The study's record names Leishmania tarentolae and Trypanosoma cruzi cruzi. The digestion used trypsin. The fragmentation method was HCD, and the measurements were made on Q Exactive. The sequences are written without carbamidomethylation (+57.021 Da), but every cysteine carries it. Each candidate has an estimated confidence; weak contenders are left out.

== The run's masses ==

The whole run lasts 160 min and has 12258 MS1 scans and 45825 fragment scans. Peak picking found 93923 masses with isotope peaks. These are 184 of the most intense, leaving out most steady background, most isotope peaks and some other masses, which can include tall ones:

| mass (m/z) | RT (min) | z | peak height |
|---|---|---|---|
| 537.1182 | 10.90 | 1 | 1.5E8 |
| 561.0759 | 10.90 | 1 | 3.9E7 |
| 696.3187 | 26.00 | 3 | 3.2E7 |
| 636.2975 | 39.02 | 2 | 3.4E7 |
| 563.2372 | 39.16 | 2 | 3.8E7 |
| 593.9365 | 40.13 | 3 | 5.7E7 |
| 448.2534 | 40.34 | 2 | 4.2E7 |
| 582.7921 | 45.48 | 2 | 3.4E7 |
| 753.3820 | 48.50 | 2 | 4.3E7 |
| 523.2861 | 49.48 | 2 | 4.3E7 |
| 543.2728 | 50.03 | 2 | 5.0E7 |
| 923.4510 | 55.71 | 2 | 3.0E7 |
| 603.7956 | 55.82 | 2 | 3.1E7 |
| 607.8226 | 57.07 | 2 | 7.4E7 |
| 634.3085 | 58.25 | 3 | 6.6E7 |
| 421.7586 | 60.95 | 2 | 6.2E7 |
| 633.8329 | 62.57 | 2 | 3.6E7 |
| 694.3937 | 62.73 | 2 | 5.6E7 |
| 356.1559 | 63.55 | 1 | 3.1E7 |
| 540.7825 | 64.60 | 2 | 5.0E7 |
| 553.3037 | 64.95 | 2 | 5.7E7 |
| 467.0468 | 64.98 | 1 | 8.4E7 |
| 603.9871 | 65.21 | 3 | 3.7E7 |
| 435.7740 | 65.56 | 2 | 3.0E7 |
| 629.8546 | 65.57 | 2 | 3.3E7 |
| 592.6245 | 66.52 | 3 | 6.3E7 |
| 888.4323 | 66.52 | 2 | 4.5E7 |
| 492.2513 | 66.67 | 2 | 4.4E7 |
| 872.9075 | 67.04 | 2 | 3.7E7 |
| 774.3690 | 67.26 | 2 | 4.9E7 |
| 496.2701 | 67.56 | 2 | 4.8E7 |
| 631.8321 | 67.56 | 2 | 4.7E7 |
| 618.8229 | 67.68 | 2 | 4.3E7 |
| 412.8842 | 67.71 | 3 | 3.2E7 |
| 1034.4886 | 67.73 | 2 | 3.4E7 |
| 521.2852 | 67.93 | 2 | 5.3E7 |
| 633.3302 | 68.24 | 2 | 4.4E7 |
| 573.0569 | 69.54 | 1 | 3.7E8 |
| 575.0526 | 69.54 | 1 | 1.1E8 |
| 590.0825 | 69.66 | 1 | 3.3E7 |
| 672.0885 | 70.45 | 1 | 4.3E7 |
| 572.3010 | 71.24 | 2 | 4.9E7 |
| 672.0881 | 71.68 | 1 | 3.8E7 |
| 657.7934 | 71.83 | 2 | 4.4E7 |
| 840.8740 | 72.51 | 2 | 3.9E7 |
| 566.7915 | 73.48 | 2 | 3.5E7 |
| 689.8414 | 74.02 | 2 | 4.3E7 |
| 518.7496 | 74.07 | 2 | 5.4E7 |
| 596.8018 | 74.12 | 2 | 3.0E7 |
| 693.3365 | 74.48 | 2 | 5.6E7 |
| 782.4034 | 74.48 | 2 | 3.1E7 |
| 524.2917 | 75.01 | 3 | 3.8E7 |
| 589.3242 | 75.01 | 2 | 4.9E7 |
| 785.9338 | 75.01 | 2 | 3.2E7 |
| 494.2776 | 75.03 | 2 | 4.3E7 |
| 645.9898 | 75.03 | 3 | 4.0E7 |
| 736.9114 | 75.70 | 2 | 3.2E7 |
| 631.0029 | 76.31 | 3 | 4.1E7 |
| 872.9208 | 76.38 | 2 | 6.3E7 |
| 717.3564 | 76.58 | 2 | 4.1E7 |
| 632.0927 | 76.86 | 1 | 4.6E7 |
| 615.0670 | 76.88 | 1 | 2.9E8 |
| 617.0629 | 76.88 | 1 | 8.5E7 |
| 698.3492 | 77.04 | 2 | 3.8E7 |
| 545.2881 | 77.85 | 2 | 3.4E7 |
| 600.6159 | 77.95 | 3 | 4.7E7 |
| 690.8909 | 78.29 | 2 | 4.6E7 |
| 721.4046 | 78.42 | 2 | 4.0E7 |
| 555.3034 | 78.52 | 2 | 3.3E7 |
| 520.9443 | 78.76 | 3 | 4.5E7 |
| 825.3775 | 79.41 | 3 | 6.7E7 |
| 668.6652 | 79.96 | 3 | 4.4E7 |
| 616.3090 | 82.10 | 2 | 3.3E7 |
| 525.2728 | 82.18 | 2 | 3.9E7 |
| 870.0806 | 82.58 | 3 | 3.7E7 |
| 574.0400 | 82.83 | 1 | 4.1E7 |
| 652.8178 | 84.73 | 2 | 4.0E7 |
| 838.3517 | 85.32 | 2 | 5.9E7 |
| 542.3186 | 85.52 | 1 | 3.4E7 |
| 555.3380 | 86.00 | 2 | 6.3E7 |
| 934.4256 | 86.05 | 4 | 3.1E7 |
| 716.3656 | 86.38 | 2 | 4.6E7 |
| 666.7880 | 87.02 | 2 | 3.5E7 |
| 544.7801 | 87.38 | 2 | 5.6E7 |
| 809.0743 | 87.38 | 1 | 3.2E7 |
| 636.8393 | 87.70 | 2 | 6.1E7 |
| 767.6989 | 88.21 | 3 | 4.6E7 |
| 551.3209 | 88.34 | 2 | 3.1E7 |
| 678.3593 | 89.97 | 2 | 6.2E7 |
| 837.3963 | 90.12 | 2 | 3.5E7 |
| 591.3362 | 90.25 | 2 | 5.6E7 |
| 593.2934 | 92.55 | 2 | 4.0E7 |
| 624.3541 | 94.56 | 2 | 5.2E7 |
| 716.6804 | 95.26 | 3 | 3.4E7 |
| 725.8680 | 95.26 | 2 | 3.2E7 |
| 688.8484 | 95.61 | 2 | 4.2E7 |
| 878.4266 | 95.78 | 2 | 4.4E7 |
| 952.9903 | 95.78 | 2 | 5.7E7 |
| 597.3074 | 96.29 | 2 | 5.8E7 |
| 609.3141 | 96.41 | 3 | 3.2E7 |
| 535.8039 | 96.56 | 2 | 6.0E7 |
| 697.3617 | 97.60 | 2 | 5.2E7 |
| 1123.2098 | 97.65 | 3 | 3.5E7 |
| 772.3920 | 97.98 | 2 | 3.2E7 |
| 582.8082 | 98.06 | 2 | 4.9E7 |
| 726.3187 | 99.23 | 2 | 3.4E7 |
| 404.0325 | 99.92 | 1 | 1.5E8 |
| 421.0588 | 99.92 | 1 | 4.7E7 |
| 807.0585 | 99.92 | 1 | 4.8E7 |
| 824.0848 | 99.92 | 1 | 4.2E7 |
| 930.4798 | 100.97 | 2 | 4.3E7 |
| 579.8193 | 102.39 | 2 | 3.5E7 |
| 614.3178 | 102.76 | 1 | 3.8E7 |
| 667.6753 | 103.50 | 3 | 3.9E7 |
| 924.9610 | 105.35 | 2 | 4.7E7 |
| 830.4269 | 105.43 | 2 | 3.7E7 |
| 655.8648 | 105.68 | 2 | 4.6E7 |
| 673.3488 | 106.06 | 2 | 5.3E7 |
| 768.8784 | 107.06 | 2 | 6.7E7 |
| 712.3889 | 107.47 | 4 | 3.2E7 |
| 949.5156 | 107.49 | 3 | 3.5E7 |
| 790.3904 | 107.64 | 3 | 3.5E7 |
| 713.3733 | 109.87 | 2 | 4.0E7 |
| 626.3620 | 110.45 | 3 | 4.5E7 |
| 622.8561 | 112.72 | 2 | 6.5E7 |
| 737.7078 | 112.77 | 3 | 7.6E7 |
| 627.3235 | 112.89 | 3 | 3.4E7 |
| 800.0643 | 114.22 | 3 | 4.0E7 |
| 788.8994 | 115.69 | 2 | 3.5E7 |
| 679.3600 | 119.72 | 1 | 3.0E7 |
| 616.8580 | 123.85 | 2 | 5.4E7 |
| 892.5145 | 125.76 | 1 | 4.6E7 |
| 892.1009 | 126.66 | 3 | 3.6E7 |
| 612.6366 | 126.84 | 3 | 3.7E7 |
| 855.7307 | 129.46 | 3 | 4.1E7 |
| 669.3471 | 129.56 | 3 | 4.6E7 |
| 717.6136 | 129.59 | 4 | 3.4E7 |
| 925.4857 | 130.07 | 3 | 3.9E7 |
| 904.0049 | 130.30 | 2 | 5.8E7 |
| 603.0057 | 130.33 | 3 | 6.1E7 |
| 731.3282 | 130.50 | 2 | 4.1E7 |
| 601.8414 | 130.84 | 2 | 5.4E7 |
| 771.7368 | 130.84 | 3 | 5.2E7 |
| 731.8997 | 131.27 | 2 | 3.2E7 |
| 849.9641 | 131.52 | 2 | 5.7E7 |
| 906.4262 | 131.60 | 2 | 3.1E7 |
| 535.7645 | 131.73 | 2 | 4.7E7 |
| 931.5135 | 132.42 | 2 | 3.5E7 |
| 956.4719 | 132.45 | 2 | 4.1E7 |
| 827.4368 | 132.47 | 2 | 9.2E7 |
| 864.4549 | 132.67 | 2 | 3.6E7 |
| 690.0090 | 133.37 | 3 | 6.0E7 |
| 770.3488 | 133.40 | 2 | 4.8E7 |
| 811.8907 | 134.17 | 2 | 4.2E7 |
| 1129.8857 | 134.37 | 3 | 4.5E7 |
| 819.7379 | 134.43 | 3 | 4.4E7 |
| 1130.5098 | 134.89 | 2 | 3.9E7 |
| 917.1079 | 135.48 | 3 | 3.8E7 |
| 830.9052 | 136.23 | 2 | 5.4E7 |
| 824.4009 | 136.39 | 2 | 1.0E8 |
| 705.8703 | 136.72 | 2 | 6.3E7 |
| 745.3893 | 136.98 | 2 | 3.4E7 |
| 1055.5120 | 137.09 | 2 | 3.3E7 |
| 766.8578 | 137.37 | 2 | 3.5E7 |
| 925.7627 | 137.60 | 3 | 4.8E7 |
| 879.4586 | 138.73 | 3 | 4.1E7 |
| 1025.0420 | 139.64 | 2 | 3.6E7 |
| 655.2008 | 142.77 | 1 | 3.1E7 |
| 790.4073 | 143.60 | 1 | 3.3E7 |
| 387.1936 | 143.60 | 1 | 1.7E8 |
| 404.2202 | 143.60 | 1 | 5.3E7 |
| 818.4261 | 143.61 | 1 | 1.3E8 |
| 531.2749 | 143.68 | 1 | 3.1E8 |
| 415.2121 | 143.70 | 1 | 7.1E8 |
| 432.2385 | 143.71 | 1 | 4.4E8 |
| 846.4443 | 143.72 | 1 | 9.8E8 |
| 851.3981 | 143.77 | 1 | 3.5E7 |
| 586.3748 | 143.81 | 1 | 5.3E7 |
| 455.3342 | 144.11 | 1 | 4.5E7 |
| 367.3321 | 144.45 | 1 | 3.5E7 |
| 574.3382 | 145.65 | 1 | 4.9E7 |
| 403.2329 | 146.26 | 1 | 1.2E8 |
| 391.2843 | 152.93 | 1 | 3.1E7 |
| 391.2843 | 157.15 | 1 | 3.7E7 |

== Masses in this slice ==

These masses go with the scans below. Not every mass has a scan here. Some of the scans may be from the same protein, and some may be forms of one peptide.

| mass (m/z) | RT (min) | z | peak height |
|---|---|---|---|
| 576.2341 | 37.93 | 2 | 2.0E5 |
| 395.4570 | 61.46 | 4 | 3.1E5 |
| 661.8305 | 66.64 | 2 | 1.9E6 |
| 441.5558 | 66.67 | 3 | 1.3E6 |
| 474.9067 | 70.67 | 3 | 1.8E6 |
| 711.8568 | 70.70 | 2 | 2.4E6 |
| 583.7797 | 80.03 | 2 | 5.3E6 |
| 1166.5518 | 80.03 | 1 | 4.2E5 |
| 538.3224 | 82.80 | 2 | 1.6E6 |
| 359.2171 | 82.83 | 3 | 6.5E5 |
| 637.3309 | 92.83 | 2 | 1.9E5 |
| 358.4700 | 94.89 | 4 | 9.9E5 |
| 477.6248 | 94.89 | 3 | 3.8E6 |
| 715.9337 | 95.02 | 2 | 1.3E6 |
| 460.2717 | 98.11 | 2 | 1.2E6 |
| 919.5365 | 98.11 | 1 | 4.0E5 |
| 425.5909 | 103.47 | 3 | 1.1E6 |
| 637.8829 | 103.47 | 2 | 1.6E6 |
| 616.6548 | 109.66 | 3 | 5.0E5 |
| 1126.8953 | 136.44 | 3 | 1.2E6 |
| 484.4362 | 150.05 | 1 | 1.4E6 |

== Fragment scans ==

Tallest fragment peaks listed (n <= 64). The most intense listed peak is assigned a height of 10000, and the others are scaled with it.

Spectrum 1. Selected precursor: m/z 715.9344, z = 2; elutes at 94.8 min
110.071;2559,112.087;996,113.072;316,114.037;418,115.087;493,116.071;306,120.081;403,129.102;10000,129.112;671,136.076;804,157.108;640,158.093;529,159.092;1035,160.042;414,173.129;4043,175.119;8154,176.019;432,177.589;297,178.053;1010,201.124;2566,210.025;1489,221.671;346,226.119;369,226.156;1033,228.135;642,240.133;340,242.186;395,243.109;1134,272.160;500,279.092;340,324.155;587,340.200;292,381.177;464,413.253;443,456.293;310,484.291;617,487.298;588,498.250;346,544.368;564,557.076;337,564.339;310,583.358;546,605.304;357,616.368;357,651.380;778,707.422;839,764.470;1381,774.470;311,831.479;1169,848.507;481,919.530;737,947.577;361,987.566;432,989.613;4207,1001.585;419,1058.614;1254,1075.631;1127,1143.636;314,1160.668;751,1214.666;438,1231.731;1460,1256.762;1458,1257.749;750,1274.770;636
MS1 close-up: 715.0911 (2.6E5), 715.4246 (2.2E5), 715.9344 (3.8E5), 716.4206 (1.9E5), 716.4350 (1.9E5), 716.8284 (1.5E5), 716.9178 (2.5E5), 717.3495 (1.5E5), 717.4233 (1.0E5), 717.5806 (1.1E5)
Interpretation: GGIKGAVGSFLLRR
Reliability: secure, 99%
Other candidates: none found
Protein: LIM zinc-binding domain-containing protein (LtaPh_1911800, A0A640KE94)
Interpreted peaks: 175.119 = y1 | 848.507 = y7 | 947.577 = y8 | 1075.631 = y10 | 228.135 = b3 | 413.253 = b5 | 484.291 = b6 | 583.358 = b7 | 987.566 = b11 | 1256.762 = b13 | 157.108 = y1-H2O | 158.093 = y1-NH3 | 774.470 = y6-NH3 | 831.479 = y7-NH3 | 1001.585 = y9-NH3 | 1058.614 = y10-NH3 | 456.293 = a6 | 707.422 = precursor-NH3++ | 112.087 = imm. R-NH3 | 120.081 = imm. F | 129.112 = imm. R

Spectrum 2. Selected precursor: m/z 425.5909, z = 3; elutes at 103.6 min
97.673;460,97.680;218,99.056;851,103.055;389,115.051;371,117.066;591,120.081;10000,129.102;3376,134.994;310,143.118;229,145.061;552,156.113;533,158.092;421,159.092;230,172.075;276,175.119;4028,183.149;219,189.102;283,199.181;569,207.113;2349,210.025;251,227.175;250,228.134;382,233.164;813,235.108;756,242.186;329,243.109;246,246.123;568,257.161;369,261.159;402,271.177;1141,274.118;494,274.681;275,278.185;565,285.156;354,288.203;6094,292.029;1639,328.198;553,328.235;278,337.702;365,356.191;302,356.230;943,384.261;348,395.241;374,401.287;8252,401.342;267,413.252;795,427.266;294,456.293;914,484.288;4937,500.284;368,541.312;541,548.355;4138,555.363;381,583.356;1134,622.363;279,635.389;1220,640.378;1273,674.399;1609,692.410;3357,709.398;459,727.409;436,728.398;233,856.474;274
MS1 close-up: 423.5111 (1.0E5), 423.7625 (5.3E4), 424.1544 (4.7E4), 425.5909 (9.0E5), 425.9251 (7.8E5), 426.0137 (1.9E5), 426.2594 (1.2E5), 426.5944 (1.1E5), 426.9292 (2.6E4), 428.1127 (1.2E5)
Against scan 1, this peptide measures about 156.10 Da lighter. Recurring here: scan 1's b3, b5, b6, b7 and y1. Shifted by that mass: that scan's y7 to 692.410 (y6 here).
Interpretation: GGIKGAVGSFLLR
Reliability: secure, 99%
Other candidates: none found
Protein: LIM zinc-binding domain-containing protein (LtaPh_1911800, A0A640KE94)
Interpreted peaks: 175.119 = y1 | 288.203 = y2 | 401.287 = y3 | 548.355 = y4 | 274.681 = y4++ | 635.389 = y5 | 692.410 = y6 | 115.051 = b2 | 228.134 = b3 | 356.230 = b4 | 413.252 = b5 | 484.288 = b6 | 583.356 = b7 | 640.378 = b8 | 727.409 = b9 | 158.092 = y1-NH3 | 271.177 = y2-NH3 | 384.261 = y3-NH3 | 674.399 = y6-H2O | 337.702 = y6-H2O++ | 395.241 = b5-H2O | 622.363 = b8-H2O | 709.398 = b9-H2O | 856.474 = b10-H2O | 328.235 = a4 | 456.293 = a6 | 555.363 = a7 | 117.066 = internal GS-CO | 145.061 = internal GS | 199.181 = internal LL-CO | 207.113 = internal SF-CO | 227.175 = internal LL | 233.164 = internal FL-CO | 235.108 = internal SF | 242.186 = internal IK | 257.161 = internal KGA | 261.159 = internal FL | 285.156 = internal GAVG | 120.081 = imm. F

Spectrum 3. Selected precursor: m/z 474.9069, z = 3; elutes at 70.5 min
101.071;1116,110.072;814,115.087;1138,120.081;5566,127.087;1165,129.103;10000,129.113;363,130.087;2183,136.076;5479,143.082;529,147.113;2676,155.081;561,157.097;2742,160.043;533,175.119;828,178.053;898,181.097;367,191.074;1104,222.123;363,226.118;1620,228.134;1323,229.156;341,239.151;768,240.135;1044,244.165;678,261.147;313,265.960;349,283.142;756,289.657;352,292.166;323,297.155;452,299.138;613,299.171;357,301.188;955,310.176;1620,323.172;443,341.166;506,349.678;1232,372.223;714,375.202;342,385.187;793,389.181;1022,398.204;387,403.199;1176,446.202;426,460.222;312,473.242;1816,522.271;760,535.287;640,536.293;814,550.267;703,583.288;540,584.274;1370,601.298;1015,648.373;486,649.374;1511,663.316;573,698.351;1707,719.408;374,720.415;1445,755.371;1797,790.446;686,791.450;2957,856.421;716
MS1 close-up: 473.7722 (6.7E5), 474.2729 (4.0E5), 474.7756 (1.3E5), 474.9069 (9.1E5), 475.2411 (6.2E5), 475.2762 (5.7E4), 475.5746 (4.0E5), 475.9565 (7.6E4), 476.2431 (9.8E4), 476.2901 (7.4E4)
Interpretation: QKYFTGPQYYK
Reliability: secure, 99%
Other candidates: none found
Protein: LIM zinc-binding domain-containing protein (LtaPh_1911800, A0A640KE94)
Interpreted peaks: 147.113 = y1 | 310.176 = y2 | 473.242 = y3 | 601.298 = y4 | 698.351 = y5 | 349.678 = y5++ | 755.371 = y6 | 856.421 = y7 | 129.103 = y1-H2O | 130.087 = y1-NH3 | 292.166 = y2-H2O | 583.288 = y4-H2O | 584.274 = y4-NH3 | 341.166 = y5-NH3++ | 239.151 = b2-H2O | 240.135 = b2-NH3 | 403.199 = b3-NH3 | 550.267 = b4-NH3 | 101.071 = a1 | 127.087 = internal GP-CO | 155.081 = internal GP | 226.118 = internal PQ | 283.142 = internal GPQ | 389.181 = internal PQY | 446.202 = internal GPQY | 120.081 = imm. F | 136.076 = imm. Y
Probable second peptide in the scan: GVAALYAGPK/2 at m/z 473.77, with 157.097 = b2 | 228.134 = b3 | 244.165 = y2 | 299.171 = b4 | 301.188 = y3 | 372.223 = y4 | 535.287 = y5 | 648.373 = y6 | 719.408 = y7 | 790.446 = y8

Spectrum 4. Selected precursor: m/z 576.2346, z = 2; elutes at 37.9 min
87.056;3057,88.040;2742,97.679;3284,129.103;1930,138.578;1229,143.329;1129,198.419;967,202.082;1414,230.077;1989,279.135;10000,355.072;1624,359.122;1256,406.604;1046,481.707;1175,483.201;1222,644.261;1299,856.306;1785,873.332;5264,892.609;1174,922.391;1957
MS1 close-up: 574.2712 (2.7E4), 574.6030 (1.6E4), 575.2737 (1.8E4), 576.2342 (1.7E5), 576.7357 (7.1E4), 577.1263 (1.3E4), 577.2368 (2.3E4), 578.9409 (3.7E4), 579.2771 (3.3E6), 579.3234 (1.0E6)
Interpretation: NDEDRENPY
Reliability: probable, 90%
Other candidates: none found
Protein: Uncharacterized protein (LtaPh_2216100, A0A640KG00)
Interpreted peaks: 279.135 = y2 | 922.391 = y7 | 230.077 = b2 | 359.122 = b3 | 873.332 = b7 | 856.306 = b7-NH3 | 87.056 = a1 | 202.082 = a2 | 88.040 = imm. D

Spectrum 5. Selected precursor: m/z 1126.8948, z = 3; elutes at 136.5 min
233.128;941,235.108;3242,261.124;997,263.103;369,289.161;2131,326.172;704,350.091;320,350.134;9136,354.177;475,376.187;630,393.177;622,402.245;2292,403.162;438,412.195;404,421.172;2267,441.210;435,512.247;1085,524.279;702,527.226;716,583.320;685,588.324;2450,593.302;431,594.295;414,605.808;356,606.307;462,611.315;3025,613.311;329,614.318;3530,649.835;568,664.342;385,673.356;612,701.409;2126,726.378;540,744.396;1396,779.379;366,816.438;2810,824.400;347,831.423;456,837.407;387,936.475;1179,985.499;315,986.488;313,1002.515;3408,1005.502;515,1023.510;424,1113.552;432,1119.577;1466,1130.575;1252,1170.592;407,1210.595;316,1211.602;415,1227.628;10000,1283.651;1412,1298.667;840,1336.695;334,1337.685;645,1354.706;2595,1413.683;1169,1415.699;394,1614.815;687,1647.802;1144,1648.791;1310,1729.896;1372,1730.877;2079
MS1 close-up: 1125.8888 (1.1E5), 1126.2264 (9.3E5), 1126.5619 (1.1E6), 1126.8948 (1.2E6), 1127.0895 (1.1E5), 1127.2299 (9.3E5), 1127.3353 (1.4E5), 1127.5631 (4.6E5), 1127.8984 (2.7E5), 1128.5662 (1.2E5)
Interpretation: no peptide assigned

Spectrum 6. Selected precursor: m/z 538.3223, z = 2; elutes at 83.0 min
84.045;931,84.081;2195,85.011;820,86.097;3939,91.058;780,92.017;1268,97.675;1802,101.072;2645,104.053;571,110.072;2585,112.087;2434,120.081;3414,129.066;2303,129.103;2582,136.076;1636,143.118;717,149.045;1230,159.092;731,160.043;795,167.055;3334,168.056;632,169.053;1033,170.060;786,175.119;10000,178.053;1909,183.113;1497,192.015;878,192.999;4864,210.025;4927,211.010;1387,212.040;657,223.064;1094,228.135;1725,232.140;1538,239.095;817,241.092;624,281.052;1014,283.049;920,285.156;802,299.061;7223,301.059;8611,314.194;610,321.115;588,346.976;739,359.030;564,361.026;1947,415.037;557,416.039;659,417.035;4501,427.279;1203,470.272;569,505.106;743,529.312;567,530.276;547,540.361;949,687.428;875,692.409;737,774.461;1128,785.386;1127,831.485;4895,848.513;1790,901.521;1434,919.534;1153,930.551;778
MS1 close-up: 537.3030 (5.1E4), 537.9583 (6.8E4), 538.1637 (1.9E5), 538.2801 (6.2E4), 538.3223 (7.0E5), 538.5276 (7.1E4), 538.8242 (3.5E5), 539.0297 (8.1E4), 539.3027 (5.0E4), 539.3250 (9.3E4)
Relative to scan 1, this peptide measures about 355.22 Da lighter. The peaks in common include scan 1's y1 and y7. Moved by the same mass: scan 1's b6 to 129.066 (b2 here), b7 to 228.135 (b3 here), b13 to 901.521 (b9 here).
Interpretation: GAVGSFLLRR
Reliability: probable, 90%
Other candidates: none found
Protein: LIM zinc-binding domain-containing protein (LtaPh_1911800, A0A640KE94)
Interpreted peaks: 175.119 = y1 | 848.513 = y7 | 129.066 = b2 | 228.135 = b3 | 285.156 = b4 | 901.521 = b9 | 314.194 = y2-NH3 | 427.279 = y3-NH3 | 540.361 = y4-NH3 | 687.428 = y5-NH3 | 774.461 = y6-NH3 | 831.485 = y7-NH3 | 930.551 = y8-NH3 | 101.072 = a2 | 529.312 = precursor-H2O++ | 86.097 = imm. L/I | 112.087 = imm. R-NH3 | 120.081 = imm. F

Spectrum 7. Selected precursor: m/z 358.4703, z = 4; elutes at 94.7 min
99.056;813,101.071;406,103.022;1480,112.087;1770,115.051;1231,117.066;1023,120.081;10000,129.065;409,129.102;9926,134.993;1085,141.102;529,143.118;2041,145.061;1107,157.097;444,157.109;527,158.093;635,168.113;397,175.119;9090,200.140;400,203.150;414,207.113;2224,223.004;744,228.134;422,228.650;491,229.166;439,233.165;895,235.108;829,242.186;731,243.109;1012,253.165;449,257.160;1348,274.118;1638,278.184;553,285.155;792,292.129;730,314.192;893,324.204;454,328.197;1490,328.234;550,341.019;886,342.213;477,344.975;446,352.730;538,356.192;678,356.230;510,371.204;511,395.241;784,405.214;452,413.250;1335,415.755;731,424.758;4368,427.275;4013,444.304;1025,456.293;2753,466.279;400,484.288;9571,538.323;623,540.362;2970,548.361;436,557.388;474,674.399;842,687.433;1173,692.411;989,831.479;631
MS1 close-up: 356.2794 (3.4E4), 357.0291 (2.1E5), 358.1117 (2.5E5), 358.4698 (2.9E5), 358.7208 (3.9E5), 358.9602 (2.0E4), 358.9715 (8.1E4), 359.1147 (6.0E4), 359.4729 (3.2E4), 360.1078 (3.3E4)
Same neutral mass as scan 1, in a different charge state and at about the same time. The peaks in common include that scan's b3, b5, b6 and y1.
Interpretation: GGIKGAVGSFLLRR
Reliability: secure, 99%
Other candidates: none found
Protein: LIM zinc-binding domain-containing protein (LtaPh_1911800, A0A640KE94)
Interpreted peaks: 175.119 = y1 | 444.304 = y3 | 557.388 = y4 | 352.730 = y5++ | 424.758 = y7++ | 538.323 = y10++ | 115.051 = b2 | 228.134 = b3 | 356.230 = b4 | 413.250 = b5 | 484.288 = b6 | 157.109 = y1-H2O | 158.093 = y1-NH3 | 314.192 = y2-NH3 | 427.275 = y3-NH3 | 540.362 = y4-NH3 | 831.479 = y7-NH3 | 415.755 = y7-H2O++ | 395.241 = b5-H2O | 466.279 = b6-H2O | 200.140 = a3 | 328.234 = a4 | 456.293 = a6 | 101.071 = internal GA-CO | 117.066 = internal GS-CO | 129.065 = internal GA | 129.102 = internal VG-CO | 145.061 = internal GS | 157.097 = internal VG | 207.113 = internal SF-CO | 235.108 = internal SF | 242.186 = internal IK | 257.160 = internal KGA | 274.118 = internal GSF-H2O | 285.155 = internal GAVG | 292.129 = internal GSF | 405.214 = internal GSFL | 112.087 = imm. R-NH3 | 120.081 = imm. F

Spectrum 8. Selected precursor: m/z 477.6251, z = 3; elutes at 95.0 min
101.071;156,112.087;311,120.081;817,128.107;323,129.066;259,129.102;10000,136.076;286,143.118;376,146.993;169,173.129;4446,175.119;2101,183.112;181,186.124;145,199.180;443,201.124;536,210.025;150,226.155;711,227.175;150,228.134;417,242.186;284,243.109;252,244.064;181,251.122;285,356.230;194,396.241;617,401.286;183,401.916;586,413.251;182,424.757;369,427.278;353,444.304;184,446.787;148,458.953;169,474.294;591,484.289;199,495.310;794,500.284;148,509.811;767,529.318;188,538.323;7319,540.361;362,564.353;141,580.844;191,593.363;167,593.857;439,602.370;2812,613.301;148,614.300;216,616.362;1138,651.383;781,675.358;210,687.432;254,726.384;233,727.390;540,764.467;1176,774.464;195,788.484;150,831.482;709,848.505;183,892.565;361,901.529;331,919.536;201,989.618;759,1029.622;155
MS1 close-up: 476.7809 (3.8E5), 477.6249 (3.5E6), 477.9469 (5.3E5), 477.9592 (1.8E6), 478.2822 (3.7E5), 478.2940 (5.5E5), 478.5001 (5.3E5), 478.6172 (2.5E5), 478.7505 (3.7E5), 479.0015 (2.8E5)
Same neutral mass as scan 1, at another charge and at about the same time. Recurring here: scan 1's b3, b5, b6, y1 and y7.
Interpretation: GGIKGAVGSFLLRR
Reliability: secure, 99%
Other candidates: none found
Protein: LIM zinc-binding domain-containing protein (LtaPh_1911800, A0A640KE94)
Interpreted peaks: 175.119 = y1 | 444.304 = y3 | 848.505 = y7 | 424.757 = y7++ | 474.294 = y8++ | 509.811 = y9++ | 538.323 = y10++ | 602.370 = y11++ | 401.916 = y11+++ | 228.134 = b3 | 356.230 = b4 | 413.251 = b5 | 484.289 = b6 | 427.278 = y3-NH3 | 540.361 = y4-NH3 | 774.464 = y6-NH3 | 831.482 = y7-NH3 | 529.318 = y10-H2O++ | 593.363 = y11-H2O++ | 593.857 = y11-NH3++ | 101.071 = internal GA-CO | 129.066 = internal GA | 186.124 = internal KG | 199.180 = internal LL-CO | 227.175 = internal LL | 242.186 = internal IK | 112.087 = imm. R-NH3 | 120.081 = imm. F

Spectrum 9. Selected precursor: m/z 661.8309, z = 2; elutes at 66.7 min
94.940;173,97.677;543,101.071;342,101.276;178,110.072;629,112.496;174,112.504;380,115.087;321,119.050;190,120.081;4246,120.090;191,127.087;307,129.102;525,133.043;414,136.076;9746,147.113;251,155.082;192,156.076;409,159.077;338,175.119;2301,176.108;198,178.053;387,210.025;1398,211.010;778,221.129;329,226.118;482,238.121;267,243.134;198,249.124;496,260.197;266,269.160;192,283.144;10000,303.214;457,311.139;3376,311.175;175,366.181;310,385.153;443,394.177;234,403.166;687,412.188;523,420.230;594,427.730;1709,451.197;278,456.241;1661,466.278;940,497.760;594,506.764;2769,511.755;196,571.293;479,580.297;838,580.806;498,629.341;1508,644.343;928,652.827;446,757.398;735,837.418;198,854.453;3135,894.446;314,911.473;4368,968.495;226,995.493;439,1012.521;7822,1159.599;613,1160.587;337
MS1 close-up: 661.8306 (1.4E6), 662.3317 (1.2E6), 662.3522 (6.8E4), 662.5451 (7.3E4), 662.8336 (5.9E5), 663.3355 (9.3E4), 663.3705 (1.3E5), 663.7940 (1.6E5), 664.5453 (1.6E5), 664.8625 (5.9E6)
Interpretation: YFTGPQYYKR
Reliability: secure, 99%
Other candidates: none found
Protein: LIM zinc-binding domain-containing protein (LtaPh_1911800, A0A640KE94)
Interpreted peaks: 175.119 = y1 | 303.214 = y2 | 466.278 = y3 | 629.341 = y4 | 757.398 = y5 | 854.453 = y6 | 427.730 = y6++ | 911.473 = y7 | 456.241 = y7++ | 1012.521 = y8 | 506.764 = y8++ | 1159.599 = y9 | 580.297 = y9++ | 311.139 = b2 | 412.188 = b3 | 837.418 = y6-NH3 | 894.446 = y7-NH3 | 995.493 = y8-NH3 | 497.760 = y8-H2O++ | 571.293 = y9-H2O++ | 394.177 = b3-H2O | 451.197 = b4-H2O | 283.144 = a2 | 652.827 = precursor-H2O++ | 127.087 = internal GP-CO | 155.082 = internal GP | 159.077 = internal TG | 221.129 = internal FT-CO | 226.118 = internal PQ | 249.124 = internal FT | 101.071 = imm. Q | 120.081 = imm. F | 136.076 = imm. Y

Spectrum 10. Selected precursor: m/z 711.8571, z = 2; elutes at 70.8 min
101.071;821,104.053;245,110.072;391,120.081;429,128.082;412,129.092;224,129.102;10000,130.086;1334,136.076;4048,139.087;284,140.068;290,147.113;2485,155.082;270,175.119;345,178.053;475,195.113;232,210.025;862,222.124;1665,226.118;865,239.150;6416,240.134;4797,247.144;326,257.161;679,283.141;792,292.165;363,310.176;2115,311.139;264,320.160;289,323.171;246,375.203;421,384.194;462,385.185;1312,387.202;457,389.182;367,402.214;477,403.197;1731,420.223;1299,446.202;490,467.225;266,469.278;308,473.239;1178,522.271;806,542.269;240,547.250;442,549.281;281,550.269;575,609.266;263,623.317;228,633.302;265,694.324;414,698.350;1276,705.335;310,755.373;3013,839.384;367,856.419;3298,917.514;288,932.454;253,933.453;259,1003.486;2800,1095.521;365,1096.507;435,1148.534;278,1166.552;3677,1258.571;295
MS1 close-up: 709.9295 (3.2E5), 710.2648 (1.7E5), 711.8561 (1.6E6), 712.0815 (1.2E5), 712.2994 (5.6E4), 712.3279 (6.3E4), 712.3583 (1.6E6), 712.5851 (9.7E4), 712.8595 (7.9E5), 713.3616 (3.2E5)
The same neutral mass as scan 3, at another charge and at about the same time. Recurring here: scan 3's y1, y2, y3, y5, y6 and y7.
Interpretation: QKYFTGPQYYK
Reliability: secure, 99%
Other candidates: none found
Protein: LIM zinc-binding domain-containing protein (LtaPh_1911800, A0A640KE94)
Interpreted peaks: 147.113 = y1 | 310.176 = y2 | 473.239 = y3 | 698.350 = y5 | 755.373 = y6 | 856.419 = y7 | 1003.486 = y8 | 1166.552 = y9 | 257.161 = b2 | 420.223 = b3 | 129.102 = y1-H2O | 130.086 = y1-NH3 | 292.165 = y2-H2O | 1148.534 = y9-H2O | 239.150 = b2-H2O | 240.134 = b2-NH3 | 402.214 = b3-H2O | 403.197 = b3-NH3 | 549.281 = b4-H2O | 550.269 = b4-NH3 | 932.454 = b8-H2O | 933.453 = b8-NH3 | 467.225 = b8-NH3++ | 1095.521 = b9-H2O | 1096.507 = b9-NH3 | 101.071 = a1 | 155.082 = internal GP | 226.118 = internal PQ | 283.141 = internal GPQ | 311.139 = internal YF | 389.182 = internal PQY | 446.202 = internal GPQY | 120.081 = imm. F | 136.076 = imm. Y

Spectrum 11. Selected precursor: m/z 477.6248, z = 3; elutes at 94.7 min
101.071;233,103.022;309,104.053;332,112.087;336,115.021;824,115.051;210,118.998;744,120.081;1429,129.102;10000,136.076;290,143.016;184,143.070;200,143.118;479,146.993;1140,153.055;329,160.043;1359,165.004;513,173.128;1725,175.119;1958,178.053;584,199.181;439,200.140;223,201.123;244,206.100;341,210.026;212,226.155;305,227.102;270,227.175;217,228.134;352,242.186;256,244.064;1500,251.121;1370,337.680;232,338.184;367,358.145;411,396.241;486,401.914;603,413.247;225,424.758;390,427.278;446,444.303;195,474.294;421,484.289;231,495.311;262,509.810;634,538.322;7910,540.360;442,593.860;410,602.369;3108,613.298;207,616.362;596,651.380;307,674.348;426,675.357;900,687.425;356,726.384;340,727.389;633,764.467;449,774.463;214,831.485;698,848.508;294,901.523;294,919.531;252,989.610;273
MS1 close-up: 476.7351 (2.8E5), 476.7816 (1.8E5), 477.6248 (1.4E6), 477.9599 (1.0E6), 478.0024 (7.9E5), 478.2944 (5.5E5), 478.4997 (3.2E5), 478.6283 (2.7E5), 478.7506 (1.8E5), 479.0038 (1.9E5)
Same neutral mass as scan 7, in a different charge state and at about the same time. Recurring here: that scan's b2, b3, b5, b6, y1, y3, y7++ and y10++.
Interpretation: GGIKGAVGSFLLRR
Reliability: secure, 99%
Other candidates: none found
Protein: LIM zinc-binding domain-containing protein (LtaPh_1911800, A0A640KE94)
Interpreted peaks: 175.119 = y1 | 444.303 = y3 | 848.508 = y7 | 424.758 = y7++ | 474.294 = y8++ | 509.810 = y9++ | 538.322 = y10++ | 602.369 = y11++ | 401.914 = y11+++ | 687.425 = y13++ | 115.051 = b2 | 228.134 = b3 | 413.247 = b5 | 484.289 = b6 | 427.278 = y3-NH3 | 540.360 = y4-NH3 | 774.463 = y6-NH3 | 831.485 = y7-NH3 | 593.860 = y11-NH3++ | 200.140 = a3 | 112.087 = imm. R-NH3 | 120.081 = imm. F

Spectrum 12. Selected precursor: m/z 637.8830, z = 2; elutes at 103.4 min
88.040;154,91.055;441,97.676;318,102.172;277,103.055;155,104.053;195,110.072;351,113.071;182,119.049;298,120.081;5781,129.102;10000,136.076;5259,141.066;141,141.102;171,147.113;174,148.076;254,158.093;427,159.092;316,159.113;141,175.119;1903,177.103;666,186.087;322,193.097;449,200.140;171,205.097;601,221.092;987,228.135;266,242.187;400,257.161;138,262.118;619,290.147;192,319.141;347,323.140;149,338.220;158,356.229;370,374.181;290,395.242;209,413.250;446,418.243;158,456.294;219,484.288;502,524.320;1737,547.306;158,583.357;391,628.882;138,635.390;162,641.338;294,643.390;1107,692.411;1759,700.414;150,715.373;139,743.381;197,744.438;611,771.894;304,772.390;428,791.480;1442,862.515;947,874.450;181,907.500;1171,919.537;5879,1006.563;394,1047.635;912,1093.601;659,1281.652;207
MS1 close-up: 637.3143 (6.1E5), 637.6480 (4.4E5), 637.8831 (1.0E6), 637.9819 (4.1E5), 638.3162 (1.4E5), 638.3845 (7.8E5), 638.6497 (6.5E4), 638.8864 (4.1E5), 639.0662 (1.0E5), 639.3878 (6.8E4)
Same neutral mass as scan 2, at another charge and at about the same time. The peaks in common include that scan's b3, b4, b5, b6, b7, y1, y5 and y6.
Interpretation: GGIKGAVGSFLLR
Reliability: secure, 99%
Other candidates: none found
Protein: LIM zinc-binding domain-containing protein (LtaPh_1911800, A0A640KE94)
Interpreted peaks: 175.119 = y1 | 635.390 = y5 | 692.411 = y6 | 791.480 = y7 | 862.515 = y8 | 919.537 = y9 | 1047.635 = y10 | 524.320 = y10++ | 228.135 = b3 | 356.229 = b4 | 413.250 = b5 | 484.288 = b6 | 583.357 = b7 | 158.093 = y1-NH3 | 338.220 = b4-H2O | 395.242 = b5-H2O | 200.140 = a3 | 456.294 = a6 | 628.882 = precursor-H2O++ | 242.187 = internal IK | 257.161 = internal KGA | 120.081 = imm. F
Probable second peptide in the scan: YGFGGFGMSVYTPKKDR/3 at m/z 637.31, with 221.092 = b2 | 290.147 = y2 | 418.243 = y3 | 643.390 = y5 | 744.438 = y6 | 907.500 = y7 | 1006.563 = y8 | 1093.601 = y9

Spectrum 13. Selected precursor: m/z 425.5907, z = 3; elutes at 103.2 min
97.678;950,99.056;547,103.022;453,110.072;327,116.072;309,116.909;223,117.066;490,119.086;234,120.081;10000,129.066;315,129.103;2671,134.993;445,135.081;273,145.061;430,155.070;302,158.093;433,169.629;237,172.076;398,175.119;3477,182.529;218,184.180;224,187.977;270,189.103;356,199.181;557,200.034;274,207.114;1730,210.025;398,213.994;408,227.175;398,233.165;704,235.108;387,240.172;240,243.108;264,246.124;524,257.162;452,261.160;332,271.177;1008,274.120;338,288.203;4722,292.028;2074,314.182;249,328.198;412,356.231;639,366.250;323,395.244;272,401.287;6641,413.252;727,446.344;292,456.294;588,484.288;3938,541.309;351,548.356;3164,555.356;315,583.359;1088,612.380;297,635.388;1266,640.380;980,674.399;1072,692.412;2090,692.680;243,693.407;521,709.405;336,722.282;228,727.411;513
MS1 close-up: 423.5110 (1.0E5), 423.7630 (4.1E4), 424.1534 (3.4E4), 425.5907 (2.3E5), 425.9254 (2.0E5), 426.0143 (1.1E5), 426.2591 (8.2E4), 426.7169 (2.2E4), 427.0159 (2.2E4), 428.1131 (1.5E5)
Same precursor as scan 2 and at about the same time. Shared peaks include scan 2's b8, b9, y1, y2, y3, y4, y5 and y6.
Interpretation: GGIKGAVGSFLLR
Reliability: secure, 99%
Other candidates: none found
Protein: LIM zinc-binding domain-containing protein (LtaPh_1911800, A0A640KE94)
Interpreted peaks: 175.119 = y1 | 288.203 = y2 | 401.287 = y3 | 548.356 = y4 | 635.388 = y5 | 692.412 = y6 | 356.231 = b4 | 413.252 = b5 | 484.288 = b6 | 583.359 = b7 | 640.380 = b8 | 727.411 = b9 | 158.093 = y1-NH3 | 271.177 = y2-NH3 | 674.399 = y6-H2O | 395.244 = b5-H2O | 709.405 = b9-H2O | 456.294 = a6 | 612.380 = a8 | 117.066 = internal GS-CO | 129.066 = internal GA | 145.061 = internal GS | 199.181 = internal LL-CO | 207.114 = internal SF-CO | 227.175 = internal LL | 233.165 = internal FL-CO | 235.108 = internal SF | 257.162 = internal KGA | 261.160 = internal FL | 120.081 = imm. F

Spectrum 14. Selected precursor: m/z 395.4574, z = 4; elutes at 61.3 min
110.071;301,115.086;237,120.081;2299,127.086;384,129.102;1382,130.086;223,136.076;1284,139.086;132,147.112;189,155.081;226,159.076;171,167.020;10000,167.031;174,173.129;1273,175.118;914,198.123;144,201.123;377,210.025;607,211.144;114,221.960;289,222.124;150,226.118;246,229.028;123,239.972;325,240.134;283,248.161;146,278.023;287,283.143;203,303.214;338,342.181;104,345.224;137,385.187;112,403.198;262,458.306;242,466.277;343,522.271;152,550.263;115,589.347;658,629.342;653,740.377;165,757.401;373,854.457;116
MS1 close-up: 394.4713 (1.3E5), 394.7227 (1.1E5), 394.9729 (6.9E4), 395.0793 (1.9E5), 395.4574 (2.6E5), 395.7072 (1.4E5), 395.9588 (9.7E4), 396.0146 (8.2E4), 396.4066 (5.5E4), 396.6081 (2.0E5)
Against scan 10, the neutral mass is about 156.10 Da heavier. Shifted by that mass: that scan's y1 to 303.214 (y2 here), y2 to 466.277 (y3 here), y3 to 629.342 (y4 here), y5 to 854.457 (y6 here).
Interpretation: QKYFTGPQYYKR
Reliability: secure, 99%
Other candidates: none found
Protein: LIM zinc-binding domain-containing protein (LtaPh_1911800, A0A640KE94)
Interpreted peaks: 175.118 = y1 | 303.214 = y2 | 466.277 = y3 | 629.342 = y4 | 757.401 = y5 | 854.457 = y6 | 740.377 = y5-NH3 | 240.134 = b2-NH3 | 120.081 = b2-H2O++ | 403.198 = b3-NH3 | 550.263 = b4-NH3 | 283.143 = internal GPQ | 136.076 = imm. Y

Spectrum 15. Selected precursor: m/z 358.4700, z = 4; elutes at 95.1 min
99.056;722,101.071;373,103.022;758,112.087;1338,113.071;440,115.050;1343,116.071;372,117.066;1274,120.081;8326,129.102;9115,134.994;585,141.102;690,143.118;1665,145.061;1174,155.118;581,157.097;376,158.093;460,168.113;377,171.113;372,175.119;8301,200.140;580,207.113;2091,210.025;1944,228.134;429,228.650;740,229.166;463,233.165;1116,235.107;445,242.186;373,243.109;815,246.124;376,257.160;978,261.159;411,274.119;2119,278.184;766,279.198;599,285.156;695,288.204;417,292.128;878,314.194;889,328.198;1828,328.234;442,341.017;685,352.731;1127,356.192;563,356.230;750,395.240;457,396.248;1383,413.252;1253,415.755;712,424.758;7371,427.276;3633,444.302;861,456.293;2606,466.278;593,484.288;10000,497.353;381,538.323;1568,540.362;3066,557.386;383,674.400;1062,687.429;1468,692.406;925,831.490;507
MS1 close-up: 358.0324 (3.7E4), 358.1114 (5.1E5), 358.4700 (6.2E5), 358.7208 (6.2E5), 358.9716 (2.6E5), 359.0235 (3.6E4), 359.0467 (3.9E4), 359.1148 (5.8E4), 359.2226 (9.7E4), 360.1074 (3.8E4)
Same precursor as scan 7 and at about the same time. Shared peaks include that scan's b5, b6, y1, y3, y4, y5++, y7++ and y10++.
Interpretation: GGIKGAVGSFLLRR
Reliability: secure, 99%
Other candidates: none found
Protein: LIM zinc-binding domain-containing protein (LtaPh_1911800, A0A640KE94)
Interpreted peaks: 175.119 = y1 | 444.302 = y3 | 557.386 = y4 | 279.198 = y4++ | 352.731 = y5++ | 396.248 = y6++ | 424.758 = y7++ | 538.323 = y10++ | 687.429 = y13++ | 115.050 = b2 | 228.134 = b3 | 356.230 = b4 | 413.252 = b5 | 484.288 = b6 | 158.093 = y1-NH3 | 314.194 = y2-NH3 | 427.276 = y3-NH3 | 540.362 = y4-NH3 | 831.490 = y7-NH3 | 415.755 = y7-H2O++ | 395.240 = b5-H2O | 466.278 = b6-H2O | 200.140 = a3 | 328.234 = a4 | 456.293 = a6 | 117.066 = internal GS-CO | 129.102 = internal VG-CO | 143.118 = internal GI-CO | 145.061 = internal GS | 157.097 = internal VG | 171.113 = internal GI | 207.113 = internal SF-CO | 233.165 = internal FL-CO | 235.107 = internal SF | 242.186 = internal IK | 257.160 = internal KGA | 261.159 = internal FL | 274.119 = internal GSF-H2O | 285.156 = internal GAVG | 292.128 = internal GSF | 112.087 = imm. R-NH3 | 120.081 = imm. F

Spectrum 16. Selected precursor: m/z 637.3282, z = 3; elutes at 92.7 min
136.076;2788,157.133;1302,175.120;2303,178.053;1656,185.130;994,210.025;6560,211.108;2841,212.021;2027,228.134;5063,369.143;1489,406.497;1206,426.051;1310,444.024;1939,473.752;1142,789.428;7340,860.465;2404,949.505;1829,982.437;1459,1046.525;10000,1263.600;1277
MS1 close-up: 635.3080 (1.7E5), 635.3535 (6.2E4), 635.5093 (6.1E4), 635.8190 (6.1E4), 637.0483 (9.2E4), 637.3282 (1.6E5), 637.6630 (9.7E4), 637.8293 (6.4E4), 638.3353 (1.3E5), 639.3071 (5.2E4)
Interpretation: no confident match

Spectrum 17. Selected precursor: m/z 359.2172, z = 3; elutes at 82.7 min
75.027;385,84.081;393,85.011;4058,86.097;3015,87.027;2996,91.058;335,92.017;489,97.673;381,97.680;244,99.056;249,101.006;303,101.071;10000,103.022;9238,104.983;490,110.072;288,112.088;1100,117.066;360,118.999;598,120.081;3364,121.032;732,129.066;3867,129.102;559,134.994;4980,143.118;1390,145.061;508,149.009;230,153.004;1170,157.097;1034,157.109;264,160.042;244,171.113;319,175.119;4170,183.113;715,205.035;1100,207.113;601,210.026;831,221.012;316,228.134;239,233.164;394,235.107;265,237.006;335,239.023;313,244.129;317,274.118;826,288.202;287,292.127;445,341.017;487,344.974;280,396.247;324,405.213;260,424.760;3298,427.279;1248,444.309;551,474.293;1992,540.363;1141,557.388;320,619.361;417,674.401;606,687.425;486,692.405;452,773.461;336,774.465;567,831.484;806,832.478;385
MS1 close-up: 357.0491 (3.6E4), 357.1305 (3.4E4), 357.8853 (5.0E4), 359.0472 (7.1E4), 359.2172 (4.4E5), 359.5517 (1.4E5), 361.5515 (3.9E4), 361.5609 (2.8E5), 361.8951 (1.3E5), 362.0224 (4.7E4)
The same neutral mass as scan 6, in a different charge state and at about the same time. Shared peaks include scan 6's b2, b3 and y1.
Interpretation: GAVGSFLLRR
Reliability: secure, 99%
Other candidates: none found
Protein: LIM zinc-binding domain-containing protein (LtaPh_1911800, A0A640KE94)
Interpreted peaks: 175.119 = y1 | 444.309 = y3 | 557.388 = y4 | 396.247 = y6++ | 424.760 = y7++ | 474.293 = y8++ | 129.066 = b2 | 228.134 = b3 | 157.109 = y1-H2O | 427.279 = y3-NH3 | 540.363 = y4-NH3 | 687.425 = y5-NH3 | 774.465 = y6-NH3 | 831.484 = y7-NH3 | 101.071 = a2 | 117.066 = internal GS-CO | 129.102 = internal VG-CO | 143.118 = internal AV-CO | 145.061 = internal GS | 157.097 = internal VG | 171.113 = internal AV | 207.113 = internal SF-CO | 235.107 = internal SF | 244.129 = internal VGS | 274.118 = internal GSF-H2O | 292.127 = internal GSF | 405.213 = internal GSFL | 86.097 = imm. L/I | 112.088 = imm. R-NH3 | 120.081 = imm. F

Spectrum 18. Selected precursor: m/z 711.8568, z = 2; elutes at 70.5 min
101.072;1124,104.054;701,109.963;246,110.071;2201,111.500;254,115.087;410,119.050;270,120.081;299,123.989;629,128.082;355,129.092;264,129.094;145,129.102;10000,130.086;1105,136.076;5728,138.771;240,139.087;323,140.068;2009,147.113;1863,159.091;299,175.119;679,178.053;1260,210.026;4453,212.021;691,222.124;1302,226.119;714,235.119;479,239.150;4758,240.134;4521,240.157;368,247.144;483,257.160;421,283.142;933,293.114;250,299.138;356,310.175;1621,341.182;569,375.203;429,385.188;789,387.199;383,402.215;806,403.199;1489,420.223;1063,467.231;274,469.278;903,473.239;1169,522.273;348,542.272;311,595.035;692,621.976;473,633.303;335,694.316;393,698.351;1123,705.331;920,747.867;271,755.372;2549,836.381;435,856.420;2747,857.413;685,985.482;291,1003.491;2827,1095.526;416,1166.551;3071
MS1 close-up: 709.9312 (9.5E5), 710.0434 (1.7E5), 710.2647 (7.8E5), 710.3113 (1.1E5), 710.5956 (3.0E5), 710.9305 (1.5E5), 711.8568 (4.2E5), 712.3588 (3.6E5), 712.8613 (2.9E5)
Same neutral mass as scan 3, at another charge and at about the same time. The peaks in common include that scan's y1, y2, y3, y5, y6 and y7.
Interpretation: QKYFTGPQYYK
Reliability: secure, 99%
Other candidates: none found
Protein: LIM zinc-binding domain-containing protein (LtaPh_1911800, A0A640KE94)
Interpreted peaks: 147.113 = y1 | 310.175 = y2 | 473.239 = y3 | 698.351 = y5 | 755.372 = y6 | 856.420 = y7 | 1003.491 = y8 | 1166.551 = y9 | 257.160 = b2 | 420.223 = b3 | 129.102 = y1-H2O | 130.086 = y1-NH3 | 985.482 = y8-H2O | 239.150 = b2-H2O | 240.134 = b2-NH3 | 402.215 = b3-H2O | 403.199 = b3-NH3 | 467.231 = b8-NH3++ | 1095.526 = b9-H2O | 101.072 = a1 | 226.119 = internal PQ | 283.142 = internal GPQ | 120.081 = imm. F | 136.076 = imm. Y

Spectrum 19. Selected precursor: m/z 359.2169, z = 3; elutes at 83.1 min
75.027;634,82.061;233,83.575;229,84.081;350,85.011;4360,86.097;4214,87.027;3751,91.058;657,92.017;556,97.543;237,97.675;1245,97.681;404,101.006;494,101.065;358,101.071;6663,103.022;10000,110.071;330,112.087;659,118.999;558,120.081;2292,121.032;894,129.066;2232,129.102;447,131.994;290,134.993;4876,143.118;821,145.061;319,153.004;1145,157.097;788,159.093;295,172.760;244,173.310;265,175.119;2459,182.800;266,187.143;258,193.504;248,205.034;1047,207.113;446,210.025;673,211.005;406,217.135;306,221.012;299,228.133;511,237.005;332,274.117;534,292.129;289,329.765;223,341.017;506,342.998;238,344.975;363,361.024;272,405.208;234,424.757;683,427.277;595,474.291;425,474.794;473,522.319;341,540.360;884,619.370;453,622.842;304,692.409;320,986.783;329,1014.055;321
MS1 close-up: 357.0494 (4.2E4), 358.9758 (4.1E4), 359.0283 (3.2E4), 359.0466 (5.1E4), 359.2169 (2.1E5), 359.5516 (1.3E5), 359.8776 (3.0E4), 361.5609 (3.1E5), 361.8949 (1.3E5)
Same precursor as scan 17 and at about the same time. Recurring here: that scan's b2, b3, y1, y7++ and y8++.
Interpretation: GAVGSFLLRR
Reliability: favoured, 80%
Other candidates: none found
Protein: LIM zinc-binding domain-containing protein (LtaPh_1911800, A0A640KE94), if the peptide is right
Interpreted peaks: 175.119 = y1 | 424.757 = y7++ | 474.291 = y8++ | 129.066 = b2 | 228.133 = b3 | 427.277 = y3-NH3 | 540.360 = y4-NH3 | 101.071 = a2 | 274.117 = internal GSF-H2O | 292.129 = internal GSF | 86.097 = imm. L/I | 112.087 = imm. R-NH3 | 120.081 = imm. F | 474.794 = y8++ iso1

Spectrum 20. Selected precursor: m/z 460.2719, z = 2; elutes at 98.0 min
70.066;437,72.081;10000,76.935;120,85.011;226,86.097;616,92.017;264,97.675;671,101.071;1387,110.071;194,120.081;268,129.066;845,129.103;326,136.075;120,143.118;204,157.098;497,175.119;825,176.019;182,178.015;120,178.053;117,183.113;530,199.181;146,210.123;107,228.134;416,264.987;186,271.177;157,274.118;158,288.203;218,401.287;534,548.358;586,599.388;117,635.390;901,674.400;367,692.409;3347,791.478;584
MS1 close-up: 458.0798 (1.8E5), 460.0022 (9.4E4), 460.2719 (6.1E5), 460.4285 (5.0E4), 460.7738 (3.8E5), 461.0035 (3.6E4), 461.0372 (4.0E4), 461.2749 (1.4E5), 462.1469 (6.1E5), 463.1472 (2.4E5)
Against scan 17, the neutral mass is about 156.10 Da lighter. Recurring here: that scan's b2, b3 and y1. Moved by the same mass: scan 17's y3 to 288.203 (y2 here), y4 to 401.287 (y3 here).
Interpretation: GAVGSFLLR
Reliability: secure, 99%
Other candidates: none found
Protein: LIM zinc-binding domain-containing protein (LtaPh_1911800, A0A640KE94)
Interpreted peaks: 175.119 = y1 | 288.203 = y2 | 401.287 = y3 | 548.358 = y4 | 635.390 = y5 | 692.409 = y6 | 791.478 = y7 | 129.066 = b2 | 228.134 = b3 | 271.177 = y2-NH3 | 674.400 = y6-H2O | 210.123 = b3-H2O | 101.071 = a2 | 129.103 = internal VG-CO | 157.098 = internal VG | 72.081 = imm. V | 86.097 = imm. L/I | 120.081 = imm. F

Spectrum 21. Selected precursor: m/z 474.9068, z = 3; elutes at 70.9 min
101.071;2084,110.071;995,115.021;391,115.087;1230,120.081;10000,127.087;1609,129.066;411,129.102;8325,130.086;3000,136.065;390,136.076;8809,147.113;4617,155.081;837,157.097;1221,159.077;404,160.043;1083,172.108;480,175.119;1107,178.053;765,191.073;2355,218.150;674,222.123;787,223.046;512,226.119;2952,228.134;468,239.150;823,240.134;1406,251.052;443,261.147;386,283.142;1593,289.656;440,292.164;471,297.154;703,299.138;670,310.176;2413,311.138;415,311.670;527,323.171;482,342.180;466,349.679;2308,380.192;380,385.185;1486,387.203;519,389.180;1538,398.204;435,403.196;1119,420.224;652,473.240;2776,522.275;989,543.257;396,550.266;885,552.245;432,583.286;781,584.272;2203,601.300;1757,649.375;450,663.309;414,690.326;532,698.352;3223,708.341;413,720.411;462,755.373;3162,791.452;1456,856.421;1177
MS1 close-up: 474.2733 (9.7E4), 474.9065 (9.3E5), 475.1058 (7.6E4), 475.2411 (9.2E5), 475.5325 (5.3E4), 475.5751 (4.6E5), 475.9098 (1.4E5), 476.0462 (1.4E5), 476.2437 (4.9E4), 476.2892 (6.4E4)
Same precursor as scan 3 and at about the same time. Shared peaks include scan 3's y1, y2, y3, y4, y5, y5++, y6 and y7.
Interpretation: QKYFTGPQYYK
Reliability: secure, 99%
Other candidates: none found
Protein: LIM zinc-binding domain-containing protein (LtaPh_1911800, A0A640KE94)
Interpreted peaks: 147.113 = y1 | 310.176 = y2 | 473.240 = y3 | 601.300 = y4 | 698.352 = y5 | 349.679 = y5++ | 755.373 = y6 | 856.421 = y7 | 420.224 = b3 | 129.102 = y1-H2O | 130.086 = y1-NH3 | 292.164 = y2-H2O | 583.286 = y4-H2O | 584.272 = y4-NH3 | 239.150 = b2-H2O | 240.134 = b2-NH3 | 120.081 = b2-H2O++ | 403.196 = b3-NH3 | 550.266 = b4-NH3 | 708.341 = b6-NH3 | 101.071 = a1 | 127.087 = internal GP-CO | 155.081 = internal GP | 159.077 = internal TG | 226.119 = internal PQ | 283.142 = internal GPQ | 311.138 = internal YF | 389.180 = internal PQY | 552.245 = internal PQYY | 136.076 = imm. Y

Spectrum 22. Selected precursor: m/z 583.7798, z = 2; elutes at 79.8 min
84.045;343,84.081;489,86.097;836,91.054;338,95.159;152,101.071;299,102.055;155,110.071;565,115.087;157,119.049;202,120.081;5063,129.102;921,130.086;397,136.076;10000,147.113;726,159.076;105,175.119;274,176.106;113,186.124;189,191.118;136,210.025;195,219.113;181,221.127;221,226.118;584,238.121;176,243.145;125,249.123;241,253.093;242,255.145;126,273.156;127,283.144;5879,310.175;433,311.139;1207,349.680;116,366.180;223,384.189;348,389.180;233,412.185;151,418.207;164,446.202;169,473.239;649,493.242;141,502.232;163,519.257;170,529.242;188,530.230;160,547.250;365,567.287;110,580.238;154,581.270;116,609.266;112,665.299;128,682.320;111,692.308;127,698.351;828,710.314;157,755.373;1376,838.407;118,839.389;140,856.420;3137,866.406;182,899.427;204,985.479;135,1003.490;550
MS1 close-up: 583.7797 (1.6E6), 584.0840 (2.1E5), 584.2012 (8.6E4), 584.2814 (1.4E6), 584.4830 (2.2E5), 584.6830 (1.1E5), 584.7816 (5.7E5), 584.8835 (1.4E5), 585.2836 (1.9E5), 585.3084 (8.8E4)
Against scan 9, this peptide measures about 156.10 Da lighter. Recurring here: scan 9's b2 and b3. Moved by the same mass, divided by the ion's charge: scan 9's y2 to 147.113 (y1 here), y3 to 310.175 (y2 here), y4 to 473.239 (y3 here), y6 to 698.351 (y5 here), y6++ to 349.680 (y5++ here).
Interpretation: YFTGPQYYK
Reliability: secure, 99%
Other candidates: none found
Protein: LIM zinc-binding domain-containing protein (LtaPh_1911800, A0A640KE94)
Interpreted peaks: 147.113 = y1 | 310.175 = y2 | 473.239 = y3 | 698.351 = y5 | 349.680 = y5++ | 755.373 = y6 | 856.420 = y7 | 1003.490 = y8 | 311.139 = b2 | 412.185 = b3 | 129.102 = y1-H2O | 130.086 = y1-NH3 | 838.407 = y7-H2O | 839.389 = y7-NH3 | 985.479 = y8-H2O | 493.242 = y8-H2O++ | 283.144 = a2 | 384.189 = a3 | 159.076 = internal TG | 221.127 = internal FT-CO | 226.118 = internal PQ | 249.123 = internal FT | 389.180 = internal PQY | 446.202 = internal GPQY | 84.045 = imm. Q-NH3 | 84.081 = imm. K-NH3 | 101.071 = imm. Q | 120.081 = imm. F | 136.076 = imm. Y

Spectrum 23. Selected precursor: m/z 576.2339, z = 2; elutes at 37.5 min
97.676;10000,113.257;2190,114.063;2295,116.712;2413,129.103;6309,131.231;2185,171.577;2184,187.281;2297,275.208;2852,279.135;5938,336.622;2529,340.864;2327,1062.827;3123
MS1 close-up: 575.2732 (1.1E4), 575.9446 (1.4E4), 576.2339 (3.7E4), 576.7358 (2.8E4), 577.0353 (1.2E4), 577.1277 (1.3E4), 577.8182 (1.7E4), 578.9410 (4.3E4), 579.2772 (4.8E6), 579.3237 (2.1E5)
Interpretation: NDEDRENPY
Reliability: uncertain, 60%
Other candidates: none found
Protein: Uncharacterized protein (LtaPh_2216100, A0A640KG00), if the peptide is right
Interpreted peaks: 279.135 = y2

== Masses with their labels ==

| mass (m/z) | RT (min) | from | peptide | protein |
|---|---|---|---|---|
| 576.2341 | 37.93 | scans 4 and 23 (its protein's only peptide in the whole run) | NDEDRENPY | Uncharacterized protein (A0A640KG00) (rests on one peptide) |
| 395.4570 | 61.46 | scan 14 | QKYFTGPQYYKR | LIM zinc-binding domain-containing protein (A0A640KE94) |
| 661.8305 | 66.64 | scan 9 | YFTGPQYYKR | LIM zinc-binding domain-containing protein (A0A640KE94) |
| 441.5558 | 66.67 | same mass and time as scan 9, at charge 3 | YFTGPQYYKR | LIM zinc-binding domain-containing protein (A0A640KE94) |
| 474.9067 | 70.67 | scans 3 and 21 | QKYFTGPQYYK | LIM zinc-binding domain-containing protein (A0A640KE94) |
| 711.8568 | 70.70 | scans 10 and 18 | QKYFTGPQYYK | LIM zinc-binding domain-containing protein (A0A640KE94) |
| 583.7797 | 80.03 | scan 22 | YFTGPQYYK | LIM zinc-binding domain-containing protein (A0A640KE94) |
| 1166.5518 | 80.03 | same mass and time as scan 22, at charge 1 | YFTGPQYYK | LIM zinc-binding domain-containing protein (A0A640KE94) |
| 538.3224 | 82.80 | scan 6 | GAVGSFLLRR | LIM zinc-binding domain-containing protein (A0A640KE94) |
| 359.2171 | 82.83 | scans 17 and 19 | GAVGSFLLRR | LIM zinc-binding domain-containing protein (A0A640KE94) |
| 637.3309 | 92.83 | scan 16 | not assigned | - |
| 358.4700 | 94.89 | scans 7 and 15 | GGIKGAVGSFLLRR | LIM zinc-binding domain-containing protein (A0A640KE94) |
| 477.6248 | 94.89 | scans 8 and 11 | GGIKGAVGSFLLRR | LIM zinc-binding domain-containing protein (A0A640KE94) |
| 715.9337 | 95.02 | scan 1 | GGIKGAVGSFLLRR | LIM zinc-binding domain-containing protein (A0A640KE94) |
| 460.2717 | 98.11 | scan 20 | GAVGSFLLR | LIM zinc-binding domain-containing protein (A0A640KE94) |
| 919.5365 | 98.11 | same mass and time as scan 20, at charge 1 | GAVGSFLLR | LIM zinc-binding domain-containing protein (A0A640KE94) |
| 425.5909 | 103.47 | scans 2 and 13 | GGIKGAVGSFLLR | LIM zinc-binding domain-containing protein (A0A640KE94) |
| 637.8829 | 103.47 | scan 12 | GGIKGAVGSFLLR | LIM zinc-binding domain-containing protein (A0A640KE94) |
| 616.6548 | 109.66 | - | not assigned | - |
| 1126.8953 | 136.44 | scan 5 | not assigned | - |
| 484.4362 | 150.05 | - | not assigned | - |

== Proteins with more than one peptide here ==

- Scans 1, 2, 3, 6, 7, 8, 9, 10, 11, 12, 13, 14, 15, 17, 18, 20, 21 and 22: 8 peptides of LIM zinc-binding domain-containing protein (LtaPh_1911800, A0A640KE94). These scans cover residues 2-15 and 23-34 of its 168 residues. Scan 19 may belong here too.